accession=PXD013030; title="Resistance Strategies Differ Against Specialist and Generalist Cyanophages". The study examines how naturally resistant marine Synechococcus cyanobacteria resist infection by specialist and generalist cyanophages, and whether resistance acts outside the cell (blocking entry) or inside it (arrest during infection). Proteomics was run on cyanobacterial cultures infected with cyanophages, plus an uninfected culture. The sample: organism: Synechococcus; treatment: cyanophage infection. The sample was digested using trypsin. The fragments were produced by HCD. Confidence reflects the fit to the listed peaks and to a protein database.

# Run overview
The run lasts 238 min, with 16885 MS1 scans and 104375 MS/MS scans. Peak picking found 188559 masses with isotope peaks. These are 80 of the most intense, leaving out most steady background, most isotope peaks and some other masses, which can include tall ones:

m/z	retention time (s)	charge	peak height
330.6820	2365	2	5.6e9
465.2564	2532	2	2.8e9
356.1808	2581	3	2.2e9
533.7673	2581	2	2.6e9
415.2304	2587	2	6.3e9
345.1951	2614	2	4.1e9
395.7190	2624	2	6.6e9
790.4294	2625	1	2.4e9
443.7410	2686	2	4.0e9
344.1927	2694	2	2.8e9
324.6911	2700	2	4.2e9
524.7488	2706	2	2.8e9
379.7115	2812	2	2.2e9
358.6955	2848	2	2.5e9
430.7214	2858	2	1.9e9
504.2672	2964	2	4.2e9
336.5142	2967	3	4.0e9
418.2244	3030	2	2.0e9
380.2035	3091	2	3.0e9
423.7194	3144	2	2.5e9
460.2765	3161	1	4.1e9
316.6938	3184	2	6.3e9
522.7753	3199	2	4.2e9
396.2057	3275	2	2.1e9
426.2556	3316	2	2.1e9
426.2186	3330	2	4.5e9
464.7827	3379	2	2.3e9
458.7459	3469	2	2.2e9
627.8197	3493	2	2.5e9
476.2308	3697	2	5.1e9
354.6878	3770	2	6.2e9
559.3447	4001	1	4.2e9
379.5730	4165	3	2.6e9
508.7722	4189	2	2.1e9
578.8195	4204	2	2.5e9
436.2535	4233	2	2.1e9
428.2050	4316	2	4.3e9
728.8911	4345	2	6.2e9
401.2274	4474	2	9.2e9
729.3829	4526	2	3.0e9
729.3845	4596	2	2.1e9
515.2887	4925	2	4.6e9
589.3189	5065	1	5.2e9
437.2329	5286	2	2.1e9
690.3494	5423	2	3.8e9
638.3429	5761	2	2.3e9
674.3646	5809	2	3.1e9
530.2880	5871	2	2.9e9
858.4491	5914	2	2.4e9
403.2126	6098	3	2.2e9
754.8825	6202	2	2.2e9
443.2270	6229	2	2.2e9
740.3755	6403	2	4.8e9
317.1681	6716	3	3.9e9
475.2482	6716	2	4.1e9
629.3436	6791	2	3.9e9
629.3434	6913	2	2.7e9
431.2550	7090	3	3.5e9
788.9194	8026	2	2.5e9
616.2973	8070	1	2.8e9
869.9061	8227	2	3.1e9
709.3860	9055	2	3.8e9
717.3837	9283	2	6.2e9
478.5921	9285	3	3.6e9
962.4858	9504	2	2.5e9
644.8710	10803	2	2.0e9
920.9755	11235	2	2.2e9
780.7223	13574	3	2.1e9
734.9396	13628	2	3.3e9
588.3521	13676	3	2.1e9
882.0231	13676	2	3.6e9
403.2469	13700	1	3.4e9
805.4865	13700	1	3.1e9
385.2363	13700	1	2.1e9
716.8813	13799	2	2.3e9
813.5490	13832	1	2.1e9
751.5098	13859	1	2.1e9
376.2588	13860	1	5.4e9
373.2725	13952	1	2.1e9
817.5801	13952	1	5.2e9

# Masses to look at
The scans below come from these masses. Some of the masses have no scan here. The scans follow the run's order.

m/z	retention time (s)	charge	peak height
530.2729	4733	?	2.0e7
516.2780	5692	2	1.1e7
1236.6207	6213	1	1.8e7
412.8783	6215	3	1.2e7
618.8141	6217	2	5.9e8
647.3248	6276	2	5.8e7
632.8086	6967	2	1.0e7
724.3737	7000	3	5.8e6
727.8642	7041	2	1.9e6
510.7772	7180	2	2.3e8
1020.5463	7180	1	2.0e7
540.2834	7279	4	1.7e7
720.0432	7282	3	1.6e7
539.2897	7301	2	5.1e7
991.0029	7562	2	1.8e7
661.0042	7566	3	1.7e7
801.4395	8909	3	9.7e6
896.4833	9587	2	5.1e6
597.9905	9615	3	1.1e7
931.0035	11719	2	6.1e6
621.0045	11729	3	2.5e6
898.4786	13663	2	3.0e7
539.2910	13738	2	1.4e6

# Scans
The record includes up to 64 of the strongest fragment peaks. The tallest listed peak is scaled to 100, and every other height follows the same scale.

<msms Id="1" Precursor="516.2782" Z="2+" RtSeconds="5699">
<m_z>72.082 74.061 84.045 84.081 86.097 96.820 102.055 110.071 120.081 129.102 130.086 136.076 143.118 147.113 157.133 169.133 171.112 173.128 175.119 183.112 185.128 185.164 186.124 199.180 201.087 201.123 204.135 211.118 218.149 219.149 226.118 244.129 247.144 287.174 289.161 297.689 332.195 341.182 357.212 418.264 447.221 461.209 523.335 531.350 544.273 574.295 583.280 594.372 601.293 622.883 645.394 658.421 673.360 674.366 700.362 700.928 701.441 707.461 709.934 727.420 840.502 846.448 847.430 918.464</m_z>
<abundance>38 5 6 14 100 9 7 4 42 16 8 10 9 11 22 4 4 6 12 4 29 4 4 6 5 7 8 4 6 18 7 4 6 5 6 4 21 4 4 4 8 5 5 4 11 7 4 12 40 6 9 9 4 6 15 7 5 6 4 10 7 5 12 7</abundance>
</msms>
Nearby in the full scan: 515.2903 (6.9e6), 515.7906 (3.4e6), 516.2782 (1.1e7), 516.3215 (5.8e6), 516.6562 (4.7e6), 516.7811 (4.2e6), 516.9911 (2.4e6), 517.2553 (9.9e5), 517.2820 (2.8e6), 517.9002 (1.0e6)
First choice: IAFVGPN(deam)GAGK
How sure: highly likely, 95%
Also possible: none close
Fragment annotation: 72.082 (imm(V)), 84.081 (imm(K-NH3)), 86.097 (imm(L/I)), 120.081 (imm(F)), 129.102 (y1-H2O), 130.086 (y1-NH3), 147.113 (y1), 157.133 (a2), 185.128 (b2), 186.124 (y2-H2O), 204.135 (y2), 219.149 (int(FV-CO)), 247.144 (int(FV)), 332.195 (b3), 447.221 (y5), 544.273 (y6), 601.293 (y7), 700.362 (b7), 847.430 (y9), 918.464 (y10)

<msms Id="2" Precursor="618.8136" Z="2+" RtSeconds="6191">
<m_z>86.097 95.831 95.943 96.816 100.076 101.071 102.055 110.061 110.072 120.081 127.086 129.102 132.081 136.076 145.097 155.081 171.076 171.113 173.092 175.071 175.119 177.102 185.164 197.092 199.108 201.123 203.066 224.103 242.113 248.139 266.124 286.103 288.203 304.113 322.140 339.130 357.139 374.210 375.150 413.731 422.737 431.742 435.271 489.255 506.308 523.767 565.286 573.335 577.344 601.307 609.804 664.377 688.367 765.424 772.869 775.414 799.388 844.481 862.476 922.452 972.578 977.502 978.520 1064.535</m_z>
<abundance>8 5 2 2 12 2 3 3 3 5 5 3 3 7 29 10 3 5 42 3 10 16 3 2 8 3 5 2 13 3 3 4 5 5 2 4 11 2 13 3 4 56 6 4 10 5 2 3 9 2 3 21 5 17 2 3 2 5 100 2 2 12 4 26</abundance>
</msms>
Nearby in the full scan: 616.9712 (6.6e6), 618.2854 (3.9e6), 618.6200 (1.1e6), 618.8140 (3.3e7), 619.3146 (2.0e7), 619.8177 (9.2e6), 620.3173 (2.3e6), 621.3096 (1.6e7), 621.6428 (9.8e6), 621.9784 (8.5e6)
First choice: ATSDPTSAAFLR
How sure: almost certain, 99%
Also possible: none close
Fragment annotation: 86.097 (imm(L/I)), 120.081 (imm(F)), 145.097 (a2), 155.081 (b2-H2O), 171.113 (int(PT-CO)), 173.092 (b2), 175.071 (int(SD-CO)), 175.119 (y1), 199.108 (int(PT)), 203.066 (int(SD)), 242.113 (b3-H2O), 286.103 (int(TSD-H2O)), 288.203 (y2), 304.113 (int(TSD)), 357.139 (b4-H2O), 374.210 (y7-H2O 2+), 375.150 (b4), 422.737 (y8-H2O 2+), 431.742 (y8 2+), 435.271 (y3), 489.255 (y9 2+), 506.308 (y4), 523.767 (y10-H2O 2+), 577.344 (y5), 609.804 (precursor-H2O 2+), 664.377 (y6), 765.424 (y7), 862.476 (y8), 977.502 (y9), 1064.535 (y10)

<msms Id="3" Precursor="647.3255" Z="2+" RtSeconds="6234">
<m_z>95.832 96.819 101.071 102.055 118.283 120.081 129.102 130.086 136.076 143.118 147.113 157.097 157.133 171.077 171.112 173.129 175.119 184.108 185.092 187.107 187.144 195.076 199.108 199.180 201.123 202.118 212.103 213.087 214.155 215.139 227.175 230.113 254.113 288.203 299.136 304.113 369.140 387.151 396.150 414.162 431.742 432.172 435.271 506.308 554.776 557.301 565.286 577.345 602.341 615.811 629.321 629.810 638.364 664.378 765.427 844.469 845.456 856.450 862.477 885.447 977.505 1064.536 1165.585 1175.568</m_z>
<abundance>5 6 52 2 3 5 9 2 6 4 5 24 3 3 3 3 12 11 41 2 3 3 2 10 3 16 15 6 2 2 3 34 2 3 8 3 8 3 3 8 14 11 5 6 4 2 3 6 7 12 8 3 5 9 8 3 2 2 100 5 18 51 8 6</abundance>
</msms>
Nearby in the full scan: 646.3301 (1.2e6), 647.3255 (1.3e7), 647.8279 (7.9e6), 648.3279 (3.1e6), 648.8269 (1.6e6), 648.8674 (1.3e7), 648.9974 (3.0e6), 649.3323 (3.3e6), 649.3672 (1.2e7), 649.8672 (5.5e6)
Compared with scan 2, this peptide measures about 57.02 Da heavier. The peaks in common include that scan's y4, y5, y6, y7, y8, y8 2+, y9 and y10. Moved by the same mass: scan 2's b2 to 230.113, b4 to 432.172.
First choice: (cam)-ATSDPTSAAFLR
How sure: highly likely, 85%
Also possible: none close
Fragment annotation: 101.071 (a1), 120.081 (imm(F)), 171.112 (int(PT-CO)), 175.119 (y1), 185.092 (int(DP-CO)), 199.108 (int(PT)), 202.118 (a2), 212.103 (b2-H2O), 213.087 (int(DP)), 230.113 (b2), 288.203 (y2), 299.136 (b3-H2O), 304.113 (int(TSD)), 414.162 (b4-H2O), 431.742 (y8 2+), 432.172 (b4), 435.271 (y3), 506.308 (y4), 577.345 (y5), 664.378 (y6), 765.427 (y7), 844.469 (y8-H2O), 845.456 (y8-NH3), 862.477 (y8), 977.505 (y9), 1064.536 (y10), 1165.585 (y11)

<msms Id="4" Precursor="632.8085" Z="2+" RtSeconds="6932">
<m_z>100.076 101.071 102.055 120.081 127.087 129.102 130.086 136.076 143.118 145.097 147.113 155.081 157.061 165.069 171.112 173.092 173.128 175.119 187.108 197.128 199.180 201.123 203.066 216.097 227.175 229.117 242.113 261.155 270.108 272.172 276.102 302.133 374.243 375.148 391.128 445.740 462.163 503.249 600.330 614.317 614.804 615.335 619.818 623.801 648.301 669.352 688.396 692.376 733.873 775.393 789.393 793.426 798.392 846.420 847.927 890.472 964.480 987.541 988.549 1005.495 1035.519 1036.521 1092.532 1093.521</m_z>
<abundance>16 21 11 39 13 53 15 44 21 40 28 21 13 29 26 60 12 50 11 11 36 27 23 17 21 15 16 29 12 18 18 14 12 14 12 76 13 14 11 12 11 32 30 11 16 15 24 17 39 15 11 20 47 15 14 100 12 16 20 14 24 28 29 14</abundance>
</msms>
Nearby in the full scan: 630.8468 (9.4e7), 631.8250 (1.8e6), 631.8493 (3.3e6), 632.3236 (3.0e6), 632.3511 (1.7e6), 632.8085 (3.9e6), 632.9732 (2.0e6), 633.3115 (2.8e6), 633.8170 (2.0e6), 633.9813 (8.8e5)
Relative to scan 2, this peptide measures about 27.99 Da heavier. Recurring here: scan 2's b2, b4 and y1. Moved by the same mass, divided by the ion's charge: scan 2's y6 to 692.376, y7 to 793.426, y8 to 890.472, y8 2+ to 445.740, y9 to 1005.495.
First choice: ATSDPTS(fo)AAFLR
How sure: more likely than not, 80%
Also possible: none close
Fragment annotation: 120.081 (imm(F)), 145.097 (a2), 155.081 (b2-H2O), 173.092 (b2), 175.119 (y1), 242.113 (b3-H2O), 375.148 (b4), 445.740 (y8 2+), 503.249 (y9 2+), 623.801 (precursor-H2O 2+), 692.376 (y6), 793.426 (y7), 890.472 (y8), 1005.495 (y9), 1092.532 (y10)

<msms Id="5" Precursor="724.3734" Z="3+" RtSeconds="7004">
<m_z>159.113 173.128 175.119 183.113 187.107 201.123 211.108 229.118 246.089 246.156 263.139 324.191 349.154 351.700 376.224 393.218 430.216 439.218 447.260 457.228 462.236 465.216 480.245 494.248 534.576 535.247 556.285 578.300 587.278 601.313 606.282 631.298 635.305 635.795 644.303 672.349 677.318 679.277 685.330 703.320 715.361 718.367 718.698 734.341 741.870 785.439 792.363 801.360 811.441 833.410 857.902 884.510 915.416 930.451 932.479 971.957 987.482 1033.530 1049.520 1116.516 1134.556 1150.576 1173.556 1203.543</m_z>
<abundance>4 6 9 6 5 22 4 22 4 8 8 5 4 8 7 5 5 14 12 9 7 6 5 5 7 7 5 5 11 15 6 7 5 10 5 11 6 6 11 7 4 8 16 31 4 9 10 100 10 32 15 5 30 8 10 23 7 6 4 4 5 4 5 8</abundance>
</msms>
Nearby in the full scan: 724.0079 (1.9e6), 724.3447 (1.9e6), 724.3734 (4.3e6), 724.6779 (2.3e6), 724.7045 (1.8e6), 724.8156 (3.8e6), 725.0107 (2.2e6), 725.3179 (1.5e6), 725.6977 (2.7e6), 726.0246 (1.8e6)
First choice: QGQQLHLESHEVIAPMPTR
How sure: highly likely, 90%
Also possible: none close
Fragment annotation: 175.119 (y1), 393.218 (y7 2+), 601.313 (y5), 635.305 (b11-H2O 2+), 635.795 (b11-NH3 2+), 644.303 (b11 2+), 672.349 (y6), 685.330 (b12-NH3 2+), 718.367 (precursor-H2O 3+), 718.698 (precursor-NH3 3+), 741.870 (b13-NH3 2+), 785.439 (y7), 884.510 (y8)

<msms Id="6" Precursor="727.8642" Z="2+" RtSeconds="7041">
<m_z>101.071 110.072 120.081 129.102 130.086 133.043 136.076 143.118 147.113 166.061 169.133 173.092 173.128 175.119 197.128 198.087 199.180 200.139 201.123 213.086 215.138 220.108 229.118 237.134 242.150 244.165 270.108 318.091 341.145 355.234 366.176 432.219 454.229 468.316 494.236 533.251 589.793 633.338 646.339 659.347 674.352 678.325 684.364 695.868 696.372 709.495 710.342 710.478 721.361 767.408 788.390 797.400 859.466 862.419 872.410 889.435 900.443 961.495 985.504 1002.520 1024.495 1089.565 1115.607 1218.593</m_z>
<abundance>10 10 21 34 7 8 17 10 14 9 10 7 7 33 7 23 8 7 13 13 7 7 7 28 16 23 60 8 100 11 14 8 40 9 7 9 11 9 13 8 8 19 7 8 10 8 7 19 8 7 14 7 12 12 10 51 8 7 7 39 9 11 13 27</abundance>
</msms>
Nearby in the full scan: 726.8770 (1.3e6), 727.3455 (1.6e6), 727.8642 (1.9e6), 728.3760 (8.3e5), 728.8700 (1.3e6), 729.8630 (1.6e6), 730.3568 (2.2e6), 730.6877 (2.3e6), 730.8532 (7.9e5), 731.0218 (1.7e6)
First choice: VHEQVMLWQER
How sure: almost certain, 99%
Also possible: none close
Fragment annotation: 101.071 (imm(Q)), 110.072 (imm(H)), 175.119 (y1), 237.134 (b2), 366.176 (b3), 432.219 (y3), 494.236 (b4), 678.325 (y10 2+), 862.419 (y6), 961.495 (y7), 1089.565 (y8), 1218.593 (y9)

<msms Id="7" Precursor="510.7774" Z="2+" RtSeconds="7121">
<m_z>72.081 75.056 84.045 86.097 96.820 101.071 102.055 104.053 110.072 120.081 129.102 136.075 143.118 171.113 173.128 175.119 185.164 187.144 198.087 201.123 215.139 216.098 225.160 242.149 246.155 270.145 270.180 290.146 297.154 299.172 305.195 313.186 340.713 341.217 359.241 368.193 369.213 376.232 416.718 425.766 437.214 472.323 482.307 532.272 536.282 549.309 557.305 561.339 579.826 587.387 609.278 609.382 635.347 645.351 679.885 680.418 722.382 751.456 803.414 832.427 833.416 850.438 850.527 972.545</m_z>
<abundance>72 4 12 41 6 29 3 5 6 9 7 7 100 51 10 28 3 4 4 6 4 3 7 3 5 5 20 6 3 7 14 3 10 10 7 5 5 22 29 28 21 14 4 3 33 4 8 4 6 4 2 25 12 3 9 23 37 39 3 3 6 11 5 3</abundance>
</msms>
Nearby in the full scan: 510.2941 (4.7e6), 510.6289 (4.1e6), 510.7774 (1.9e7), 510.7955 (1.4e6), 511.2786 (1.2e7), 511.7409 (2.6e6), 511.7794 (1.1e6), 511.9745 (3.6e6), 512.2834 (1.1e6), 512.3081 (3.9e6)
First choice: GIQSVVFDR
How sure: almost certain, 99%
Also possible: none close
Fragment annotation: 72.081 (imm(V)), 84.045 (imm(Q-NH3)), 86.097 (imm(L/I)), 101.071 (imm(Q)), 120.081 (imm(F)), 143.118 (a2), 171.113 (b2), 175.119 (y1), 198.087 (int(QS-H2O)), 216.098 (int(QS)), 242.149 (int(IQ)), 290.146 (y2), 299.172 (b3), 368.193 (b4-H2O), 416.718 (y7-H2O 2+), 437.214 (y3), 536.282 (y4), 635.347 (y5), 722.382 (y6), 832.427 (y7-H2O), 833.416 (y7-NH3), 850.438 (y7)

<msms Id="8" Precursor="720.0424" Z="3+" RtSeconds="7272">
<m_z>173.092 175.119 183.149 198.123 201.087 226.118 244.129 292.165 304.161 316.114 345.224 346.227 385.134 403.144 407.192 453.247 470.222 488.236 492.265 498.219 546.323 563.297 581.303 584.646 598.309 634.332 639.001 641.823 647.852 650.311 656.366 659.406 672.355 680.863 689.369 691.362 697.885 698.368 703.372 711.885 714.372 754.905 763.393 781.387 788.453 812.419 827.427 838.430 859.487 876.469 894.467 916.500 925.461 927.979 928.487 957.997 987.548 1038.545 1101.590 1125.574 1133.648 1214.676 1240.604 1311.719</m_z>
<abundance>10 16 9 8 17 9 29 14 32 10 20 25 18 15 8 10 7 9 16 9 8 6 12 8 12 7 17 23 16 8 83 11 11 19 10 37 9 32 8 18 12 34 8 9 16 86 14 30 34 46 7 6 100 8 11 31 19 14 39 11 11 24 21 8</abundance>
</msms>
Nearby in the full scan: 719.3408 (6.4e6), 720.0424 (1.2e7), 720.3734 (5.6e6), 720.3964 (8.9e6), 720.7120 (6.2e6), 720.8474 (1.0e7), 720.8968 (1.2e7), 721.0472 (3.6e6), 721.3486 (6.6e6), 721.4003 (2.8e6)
First choice: SGVYKDILSPDRPLSPEER
How sure: almost certain, 99%
Also possible: none close
Fragment annotation: 175.119 (y1), 226.118 (b3-H2O), 244.129 (b3), 304.161 (y2), 407.192 (b4), 492.265 (y8 2+), 598.309 (y10 2+), 639.001 (y16 3+), 641.823 (y11 2+), 650.311 (b6), 698.368 (y12 2+), 714.372 (precursor-NH3 3+), 754.905 (y13 2+), 763.393 (b7), 812.419 (y14 2+), 827.427 (y7), 876.469 (b8), 927.979 (b17 2+), 928.487 (b17 2+ isotope), 957.997 (y16 2+)

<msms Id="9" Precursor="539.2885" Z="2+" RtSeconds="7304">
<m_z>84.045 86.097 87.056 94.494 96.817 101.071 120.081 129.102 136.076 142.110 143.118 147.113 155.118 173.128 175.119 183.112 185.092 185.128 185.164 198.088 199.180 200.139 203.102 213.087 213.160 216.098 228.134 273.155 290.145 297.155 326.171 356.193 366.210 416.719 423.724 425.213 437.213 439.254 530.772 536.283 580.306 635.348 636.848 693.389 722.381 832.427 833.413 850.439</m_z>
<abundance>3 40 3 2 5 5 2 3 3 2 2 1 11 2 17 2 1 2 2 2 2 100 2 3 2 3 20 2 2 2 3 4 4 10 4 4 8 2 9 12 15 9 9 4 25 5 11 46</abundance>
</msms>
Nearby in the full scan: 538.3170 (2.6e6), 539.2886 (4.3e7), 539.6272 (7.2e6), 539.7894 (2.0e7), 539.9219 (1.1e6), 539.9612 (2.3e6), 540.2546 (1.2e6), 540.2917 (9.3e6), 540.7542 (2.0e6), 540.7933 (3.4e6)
Against scan 7, this peptide measures about 57.02 Da heavier. Recurring here: that scan's y1, y2, y3, y4, y5, y6 and y7. Moved by the same mass: scan 7's b2 to 228.134, b3 to 356.193.
First choice: (cam)-GIQSVVFDR
How sure: about even, 60%
Also possible: none close
Fragment annotation: 84.045 (imm(Q-NH3)), 86.097 (imm(L/I)), 87.056 (a1), 101.071 (imm(Q)), 120.081 (imm(F)), 175.119 (y1), 198.088 (int(QS-H2O)), 200.139 (a2), 216.098 (int(QS)), 228.134 (b2), 290.145 (y2), 356.193 (b3), 416.719 (y7-H2O 2+), 425.213 (b4-H2O), 437.213 (y3), 530.772 (precursor-NH3 2+), 536.283 (y4), 635.348 (y5), 722.381 (y6), 832.427 (y7-H2O), 833.413 (y7-NH3), 850.439 (y7)

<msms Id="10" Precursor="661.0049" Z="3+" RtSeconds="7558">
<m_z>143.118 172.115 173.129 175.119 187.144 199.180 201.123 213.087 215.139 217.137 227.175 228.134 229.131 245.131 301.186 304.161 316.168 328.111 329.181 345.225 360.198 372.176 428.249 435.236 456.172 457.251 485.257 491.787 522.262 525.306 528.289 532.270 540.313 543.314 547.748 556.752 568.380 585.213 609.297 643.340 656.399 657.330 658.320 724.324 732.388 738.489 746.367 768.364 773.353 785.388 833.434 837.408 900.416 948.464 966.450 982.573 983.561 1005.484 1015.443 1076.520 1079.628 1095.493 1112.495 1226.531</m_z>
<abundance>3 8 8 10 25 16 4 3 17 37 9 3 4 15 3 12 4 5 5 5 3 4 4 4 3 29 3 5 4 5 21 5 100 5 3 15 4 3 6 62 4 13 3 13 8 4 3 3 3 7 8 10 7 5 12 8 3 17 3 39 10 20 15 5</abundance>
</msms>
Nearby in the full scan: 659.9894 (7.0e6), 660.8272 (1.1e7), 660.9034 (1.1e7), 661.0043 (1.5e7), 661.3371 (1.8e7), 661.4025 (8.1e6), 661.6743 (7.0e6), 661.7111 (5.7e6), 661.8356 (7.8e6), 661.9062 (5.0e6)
First choice: TIISAGIVNPDDQEAPANR
How sure: almost certain, 99%
Also possible: none close
Fragment annotation: 175.119 (y1), 187.144 (a2), 215.139 (b2), 229.131 (y4 2+), 328.111 (int(PDD)), 329.181 (int(ISAG)), 360.198 (y3), 456.172 (int(PDDQ)), 457.251 (y4), 525.306 (b6-H2O), 528.289 (y5), 543.314 (b6), 547.748 (y10-H2O 2+), 556.752 (y10 2+), 585.213 (int(PDDQE)), 656.399 (b7), 657.330 (y6), 768.364 (y7-NH3), 785.388 (y7), 900.416 (y8), 1015.443 (y9), 1112.495 (y10), 1226.531 (y11)

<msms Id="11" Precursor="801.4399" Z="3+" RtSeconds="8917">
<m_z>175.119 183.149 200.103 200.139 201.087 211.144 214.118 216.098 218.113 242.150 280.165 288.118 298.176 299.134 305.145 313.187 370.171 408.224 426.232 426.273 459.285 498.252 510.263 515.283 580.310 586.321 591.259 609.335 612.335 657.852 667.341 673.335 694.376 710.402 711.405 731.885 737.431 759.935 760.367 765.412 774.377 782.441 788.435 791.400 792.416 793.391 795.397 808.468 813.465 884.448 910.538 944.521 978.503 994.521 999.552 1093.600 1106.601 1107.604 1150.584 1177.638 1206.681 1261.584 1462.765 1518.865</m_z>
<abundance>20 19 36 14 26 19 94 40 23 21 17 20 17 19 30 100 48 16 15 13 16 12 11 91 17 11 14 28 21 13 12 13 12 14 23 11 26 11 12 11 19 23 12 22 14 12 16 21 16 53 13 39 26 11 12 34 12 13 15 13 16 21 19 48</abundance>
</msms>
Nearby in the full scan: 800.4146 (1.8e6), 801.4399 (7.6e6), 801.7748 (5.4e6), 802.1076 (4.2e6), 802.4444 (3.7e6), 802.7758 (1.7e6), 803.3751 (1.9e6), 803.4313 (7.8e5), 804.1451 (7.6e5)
First choice: VNVIGEVAKPGVQQVPSNAPLSQA
How sure: almost certain, 99%
Also possible: none close
Fragment annotation: 183.149 (int(PL-CO)), 200.103 (y2-H2O), 200.139 (int(AK)), 201.087 (y2-NH3), 211.144 (int(PL)), 214.118 (b2), 216.098 (int(SQ)), 218.113 (y2), 280.165 (int(PLS-H2O)), 288.118 (y3-NH3), 298.176 (int(PLS)), 299.134 (int(PSN)), 305.145 (y3), 313.187 (b3), 370.171 (int(PSNA)), 426.232 (int(PLSQ)), 426.273 (b4), 498.252 (y5-NH3), 515.283 (y5), 580.310 (int(PSNAPL)), 586.321 (y6), 609.335 (int(PGVQQV)), 612.335 (b6), 694.376 (b7-NH3), 710.402 (b14 2+), 711.405 (b7), 759.935 (b15 2+), 765.412 (b8-NH3), 782.441 (b8), 808.468 (b16 2+), 884.448 (y9), 910.538 (b9), 944.521 (b19 2+), 1518.865 (b15)

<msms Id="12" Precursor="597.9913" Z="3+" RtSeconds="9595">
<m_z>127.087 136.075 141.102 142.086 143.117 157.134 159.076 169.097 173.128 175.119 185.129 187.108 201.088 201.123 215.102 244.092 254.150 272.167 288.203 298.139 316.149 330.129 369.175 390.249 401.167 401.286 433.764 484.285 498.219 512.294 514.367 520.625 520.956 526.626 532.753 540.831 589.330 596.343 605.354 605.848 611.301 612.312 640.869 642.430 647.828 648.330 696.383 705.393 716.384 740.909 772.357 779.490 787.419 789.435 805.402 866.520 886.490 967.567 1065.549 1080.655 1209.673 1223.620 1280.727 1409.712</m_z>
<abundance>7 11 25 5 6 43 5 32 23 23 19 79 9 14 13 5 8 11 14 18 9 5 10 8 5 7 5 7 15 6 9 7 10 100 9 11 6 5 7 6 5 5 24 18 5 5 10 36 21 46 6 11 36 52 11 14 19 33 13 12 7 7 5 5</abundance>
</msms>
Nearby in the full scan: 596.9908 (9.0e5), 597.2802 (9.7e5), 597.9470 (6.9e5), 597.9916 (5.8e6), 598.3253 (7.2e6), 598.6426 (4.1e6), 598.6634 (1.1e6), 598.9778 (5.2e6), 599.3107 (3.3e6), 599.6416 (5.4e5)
First choice: DVPAEAEITSHQLLLR
How sure: almost certain, 99%
Also possible: none close
Fragment annotation: 141.102 (int(PA-CO)), 169.097 (int(PA)), 175.119 (y1), 187.108 (a2), 201.088 (int(AE)), 215.102 (b2), 288.203 (y2), 298.139 (int(PAE)), 330.129 (int(EAE)), 369.175 (int(PAEA)), 390.249 (y6 2+), 401.167 (int(AEAE)), 401.286 (y3), 433.764 (y7 2+), 484.285 (y8 2+), 498.219 (int(PAEAE)), 514.367 (y4), 526.626 (y14 3+), 540.831 (y9 2+), 596.343 (y10-H2O 2+), 605.354 (y10 2+), 611.301 (int(PAEAEI)), 640.869 (y11 2+), 642.430 (y5), 696.383 (y12-H2O 2+), 705.393 (y12 2+), 740.909 (y13 2+), 779.490 (y6), 789.435 (y14 2+), 866.520 (y7), 967.567 (y8), 1080.655 (y9), 1280.727 (y11)

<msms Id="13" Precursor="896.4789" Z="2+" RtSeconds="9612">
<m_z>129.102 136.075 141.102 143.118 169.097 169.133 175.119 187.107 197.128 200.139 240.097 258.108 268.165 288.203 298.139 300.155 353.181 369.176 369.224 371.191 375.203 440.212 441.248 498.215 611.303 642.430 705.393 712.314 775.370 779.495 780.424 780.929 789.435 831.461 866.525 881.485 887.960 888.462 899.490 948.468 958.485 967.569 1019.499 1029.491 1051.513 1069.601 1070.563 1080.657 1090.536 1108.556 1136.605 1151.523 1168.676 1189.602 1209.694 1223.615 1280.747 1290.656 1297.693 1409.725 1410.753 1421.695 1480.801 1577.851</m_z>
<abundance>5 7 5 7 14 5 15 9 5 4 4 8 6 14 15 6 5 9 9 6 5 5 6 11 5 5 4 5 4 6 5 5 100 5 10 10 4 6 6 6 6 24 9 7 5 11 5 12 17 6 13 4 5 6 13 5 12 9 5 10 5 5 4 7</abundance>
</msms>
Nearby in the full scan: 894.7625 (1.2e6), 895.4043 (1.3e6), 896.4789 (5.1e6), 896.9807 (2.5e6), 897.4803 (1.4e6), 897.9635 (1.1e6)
The same neutral mass as scan 12, in a different charge state and at about the same time. Shared peaks include scan 12's y5, y6, y7, y8, y9, y11, y12 2+ and y14 2+.
First choice: DVPAEAEITSHQLLLR
How sure: almost certain, 99%
Also possible: none close
Fragment annotation: 141.102 (int(PA-CO)), 169.097 (int(PA)), 169.133 (int(VP-CO)), 175.119 (y1), 187.107 (a2), 197.128 (int(VP)), 268.165 (int(VPA)), 288.203 (y2), 298.139 (int(PAE)), 369.176 (int(PAEA)), 611.303 (int(PAEAEI)), 642.430 (y5), 705.393 (y12 2+), 712.314 (b7), 779.495 (y6), 780.424 (y14-H2O 2+), 780.929 (y14-NH3 2+), 789.435 (y14 2+), 866.525 (y7), 887.960 (precursor-NH3 2+), 888.462 (precursor-NH3 2+ isotope), 967.569 (y8), 1080.657 (y9), 1209.694 (y10), 1280.747 (y11), 1480.801 (y13), 1577.851 (y14)

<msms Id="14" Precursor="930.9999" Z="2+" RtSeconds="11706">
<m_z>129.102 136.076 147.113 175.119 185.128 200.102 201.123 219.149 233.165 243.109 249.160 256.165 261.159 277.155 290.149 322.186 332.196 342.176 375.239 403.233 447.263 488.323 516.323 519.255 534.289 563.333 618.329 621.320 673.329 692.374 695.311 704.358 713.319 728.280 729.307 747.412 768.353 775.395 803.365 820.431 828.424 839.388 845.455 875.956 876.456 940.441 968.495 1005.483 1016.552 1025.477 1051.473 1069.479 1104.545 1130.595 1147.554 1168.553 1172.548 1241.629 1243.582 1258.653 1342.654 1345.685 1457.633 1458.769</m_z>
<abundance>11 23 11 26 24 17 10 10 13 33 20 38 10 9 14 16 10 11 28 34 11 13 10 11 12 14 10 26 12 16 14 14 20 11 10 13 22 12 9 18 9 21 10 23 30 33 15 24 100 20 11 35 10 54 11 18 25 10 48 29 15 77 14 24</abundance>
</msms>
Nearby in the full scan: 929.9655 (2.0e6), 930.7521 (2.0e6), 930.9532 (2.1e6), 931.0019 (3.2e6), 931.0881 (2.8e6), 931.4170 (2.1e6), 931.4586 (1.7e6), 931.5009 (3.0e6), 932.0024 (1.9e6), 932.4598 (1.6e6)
First choice: LAAFLSQNPVQEQLFR
How sure: almost certain, 99%
Also possible: none close
Fragment annotation: 175.119 (y1), 185.128 (b2), 201.123 (int(LS)), 233.165 (int(FL-CO)), 243.109 (int(QN)), 256.165 (b3), 261.159 (int(FL)), 290.149 (int(AAF)), 322.186 (y2), 332.196 (int(AFL)), 375.239 (a4), 403.233 (b4), 488.323 (a5), 516.323 (b5), 563.333 (y4), 621.320 (y10-NH3 2+), 692.374 (y5), 820.431 (y6), 828.424 (b8-NH3), 845.455 (b8), 1016.552 (y8), 1130.595 (y9), 1241.629 (y10-NH3), 1258.653 (y10), 1345.685 (y11), 1458.769 (y12)
Apparently also in the isolation window: YINQVAFSSAEDFLEK [z=2] - 147.113 (y1), 277.155 (b2), 519.255 (b4), 618.329 (b5), 1025.477 (y9), 1172.548 (y10), 1243.582 (y11), 1342.654 (y12)

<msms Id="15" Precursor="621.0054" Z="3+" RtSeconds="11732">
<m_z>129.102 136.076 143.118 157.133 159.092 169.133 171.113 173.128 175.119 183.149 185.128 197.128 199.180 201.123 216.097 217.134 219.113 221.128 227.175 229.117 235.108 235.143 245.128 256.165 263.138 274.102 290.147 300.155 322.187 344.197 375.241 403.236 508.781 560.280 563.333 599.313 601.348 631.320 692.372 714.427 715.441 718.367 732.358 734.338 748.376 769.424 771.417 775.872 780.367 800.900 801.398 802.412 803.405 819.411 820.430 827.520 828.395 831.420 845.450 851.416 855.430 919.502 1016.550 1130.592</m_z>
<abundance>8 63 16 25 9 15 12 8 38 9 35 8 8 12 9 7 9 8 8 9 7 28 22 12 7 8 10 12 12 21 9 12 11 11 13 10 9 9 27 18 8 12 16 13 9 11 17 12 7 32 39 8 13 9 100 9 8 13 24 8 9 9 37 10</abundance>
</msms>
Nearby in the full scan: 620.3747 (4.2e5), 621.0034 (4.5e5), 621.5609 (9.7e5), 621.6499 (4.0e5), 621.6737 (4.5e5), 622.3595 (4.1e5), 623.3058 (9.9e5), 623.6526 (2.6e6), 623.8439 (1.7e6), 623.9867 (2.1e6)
The same neutral mass as scan 14, at another charge and at about the same time. Recurring here: that scan's b8, y1, y2, y4, y5, y6, y8 and y9.
First choice: LAAFLSQNPVQEQLFR
How sure: almost certain, 99%
Also possible: none close
Fragment annotation: 157.133 (a2), 175.119 (y1), 185.128 (b2), 256.165 (b3), 290.147 (int(AAF)), 322.187 (y2), 375.241 (a4), 403.236 (b4), 508.781 (y8 2+), 563.333 (y4), 692.372 (y5), 802.412 (y6-H2O), 803.405 (y6-NH3), 820.430 (y6), 845.450 (b8), 919.502 (y7), 1016.550 (y8), 1130.592 (y9)

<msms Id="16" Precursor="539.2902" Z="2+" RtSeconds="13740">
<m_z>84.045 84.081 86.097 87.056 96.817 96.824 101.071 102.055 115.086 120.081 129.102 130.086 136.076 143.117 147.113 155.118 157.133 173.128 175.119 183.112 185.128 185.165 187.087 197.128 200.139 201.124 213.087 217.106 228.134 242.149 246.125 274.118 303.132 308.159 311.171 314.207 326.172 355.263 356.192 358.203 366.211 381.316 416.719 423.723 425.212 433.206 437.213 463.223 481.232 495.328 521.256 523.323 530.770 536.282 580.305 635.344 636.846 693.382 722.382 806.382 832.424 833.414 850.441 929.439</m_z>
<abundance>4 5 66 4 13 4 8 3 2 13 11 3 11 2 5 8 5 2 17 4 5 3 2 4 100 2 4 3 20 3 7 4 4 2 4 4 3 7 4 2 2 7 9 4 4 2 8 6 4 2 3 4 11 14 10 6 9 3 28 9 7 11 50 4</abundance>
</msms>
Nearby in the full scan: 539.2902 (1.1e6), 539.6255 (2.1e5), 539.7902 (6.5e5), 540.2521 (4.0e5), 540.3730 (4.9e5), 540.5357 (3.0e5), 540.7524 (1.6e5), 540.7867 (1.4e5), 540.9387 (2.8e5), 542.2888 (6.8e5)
Compared with scan 7, the neutral mass is about 57.03 Da heavier. Shared peaks include that scan's y1, y3, y4, y5, y6 and y7. Shifted by that mass: scan 7's b2 to 228.134, b3 to 356.192.
First choice: (cam)-GIQSVVFDR
How sure: about even, 60%
Also possible: none close
Fragment annotation: 84.045 (imm(Q-NH3)), 86.097 (imm(L/I)), 87.056 (a1), 101.071 (imm(Q)), 120.081 (imm(F)), 175.119 (y1), 200.139 (a2), 228.134 (b2), 242.149 (int(IQ)), 356.192 (b3), 416.719 (y7-H2O 2+), 425.212 (b4-H2O), 437.213 (y3), 530.770 (precursor-NH3 2+), 536.282 (y4), 635.344 (y5), 722.382 (y6), 832.424 (y7-H2O), 833.414 (y7-NH3), 850.441 (y7)

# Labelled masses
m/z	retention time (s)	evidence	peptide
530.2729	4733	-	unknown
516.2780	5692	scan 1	IAFVGPN(deam)GAGK
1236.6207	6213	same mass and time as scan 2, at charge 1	ATSDPTSAAFLR
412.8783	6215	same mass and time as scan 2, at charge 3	ATSDPTSAAFLR
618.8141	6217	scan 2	ATSDPTSAAFLR
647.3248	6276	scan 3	(cam)-ATSDPTSAAFLR
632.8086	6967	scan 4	ATSDPTS(fo)AAFLR (uncertain)
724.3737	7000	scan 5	QGQQLHLESHEVIAPMPTR
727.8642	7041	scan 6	VHEQVMLWQER
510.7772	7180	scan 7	GIQSVVFDR
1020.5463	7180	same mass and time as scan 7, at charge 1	GIQSVVFDR
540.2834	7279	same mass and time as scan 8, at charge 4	SGVYKDILSPDRPLSPEER
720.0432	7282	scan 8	SGVYKDILSPDRPLSPEER
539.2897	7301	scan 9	(cam)-GIQSVVFDR (uncertain)
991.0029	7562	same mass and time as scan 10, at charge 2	TIISAGIVNPDDQEAPANR
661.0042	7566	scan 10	TIISAGIVNPDDQEAPANR
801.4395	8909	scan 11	VNVIGEVAKPGVQQVPSNAPLSQA
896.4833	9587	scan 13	DVPAEAEITSHQLLLR
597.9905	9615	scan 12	DVPAEAEITSHQLLLR
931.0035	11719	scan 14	LAAFLSQNPVQEQLFR
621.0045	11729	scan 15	LAAFLSQNPVQEQLFR
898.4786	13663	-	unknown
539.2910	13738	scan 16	(cam)-GIQSVVFDR (uncertain)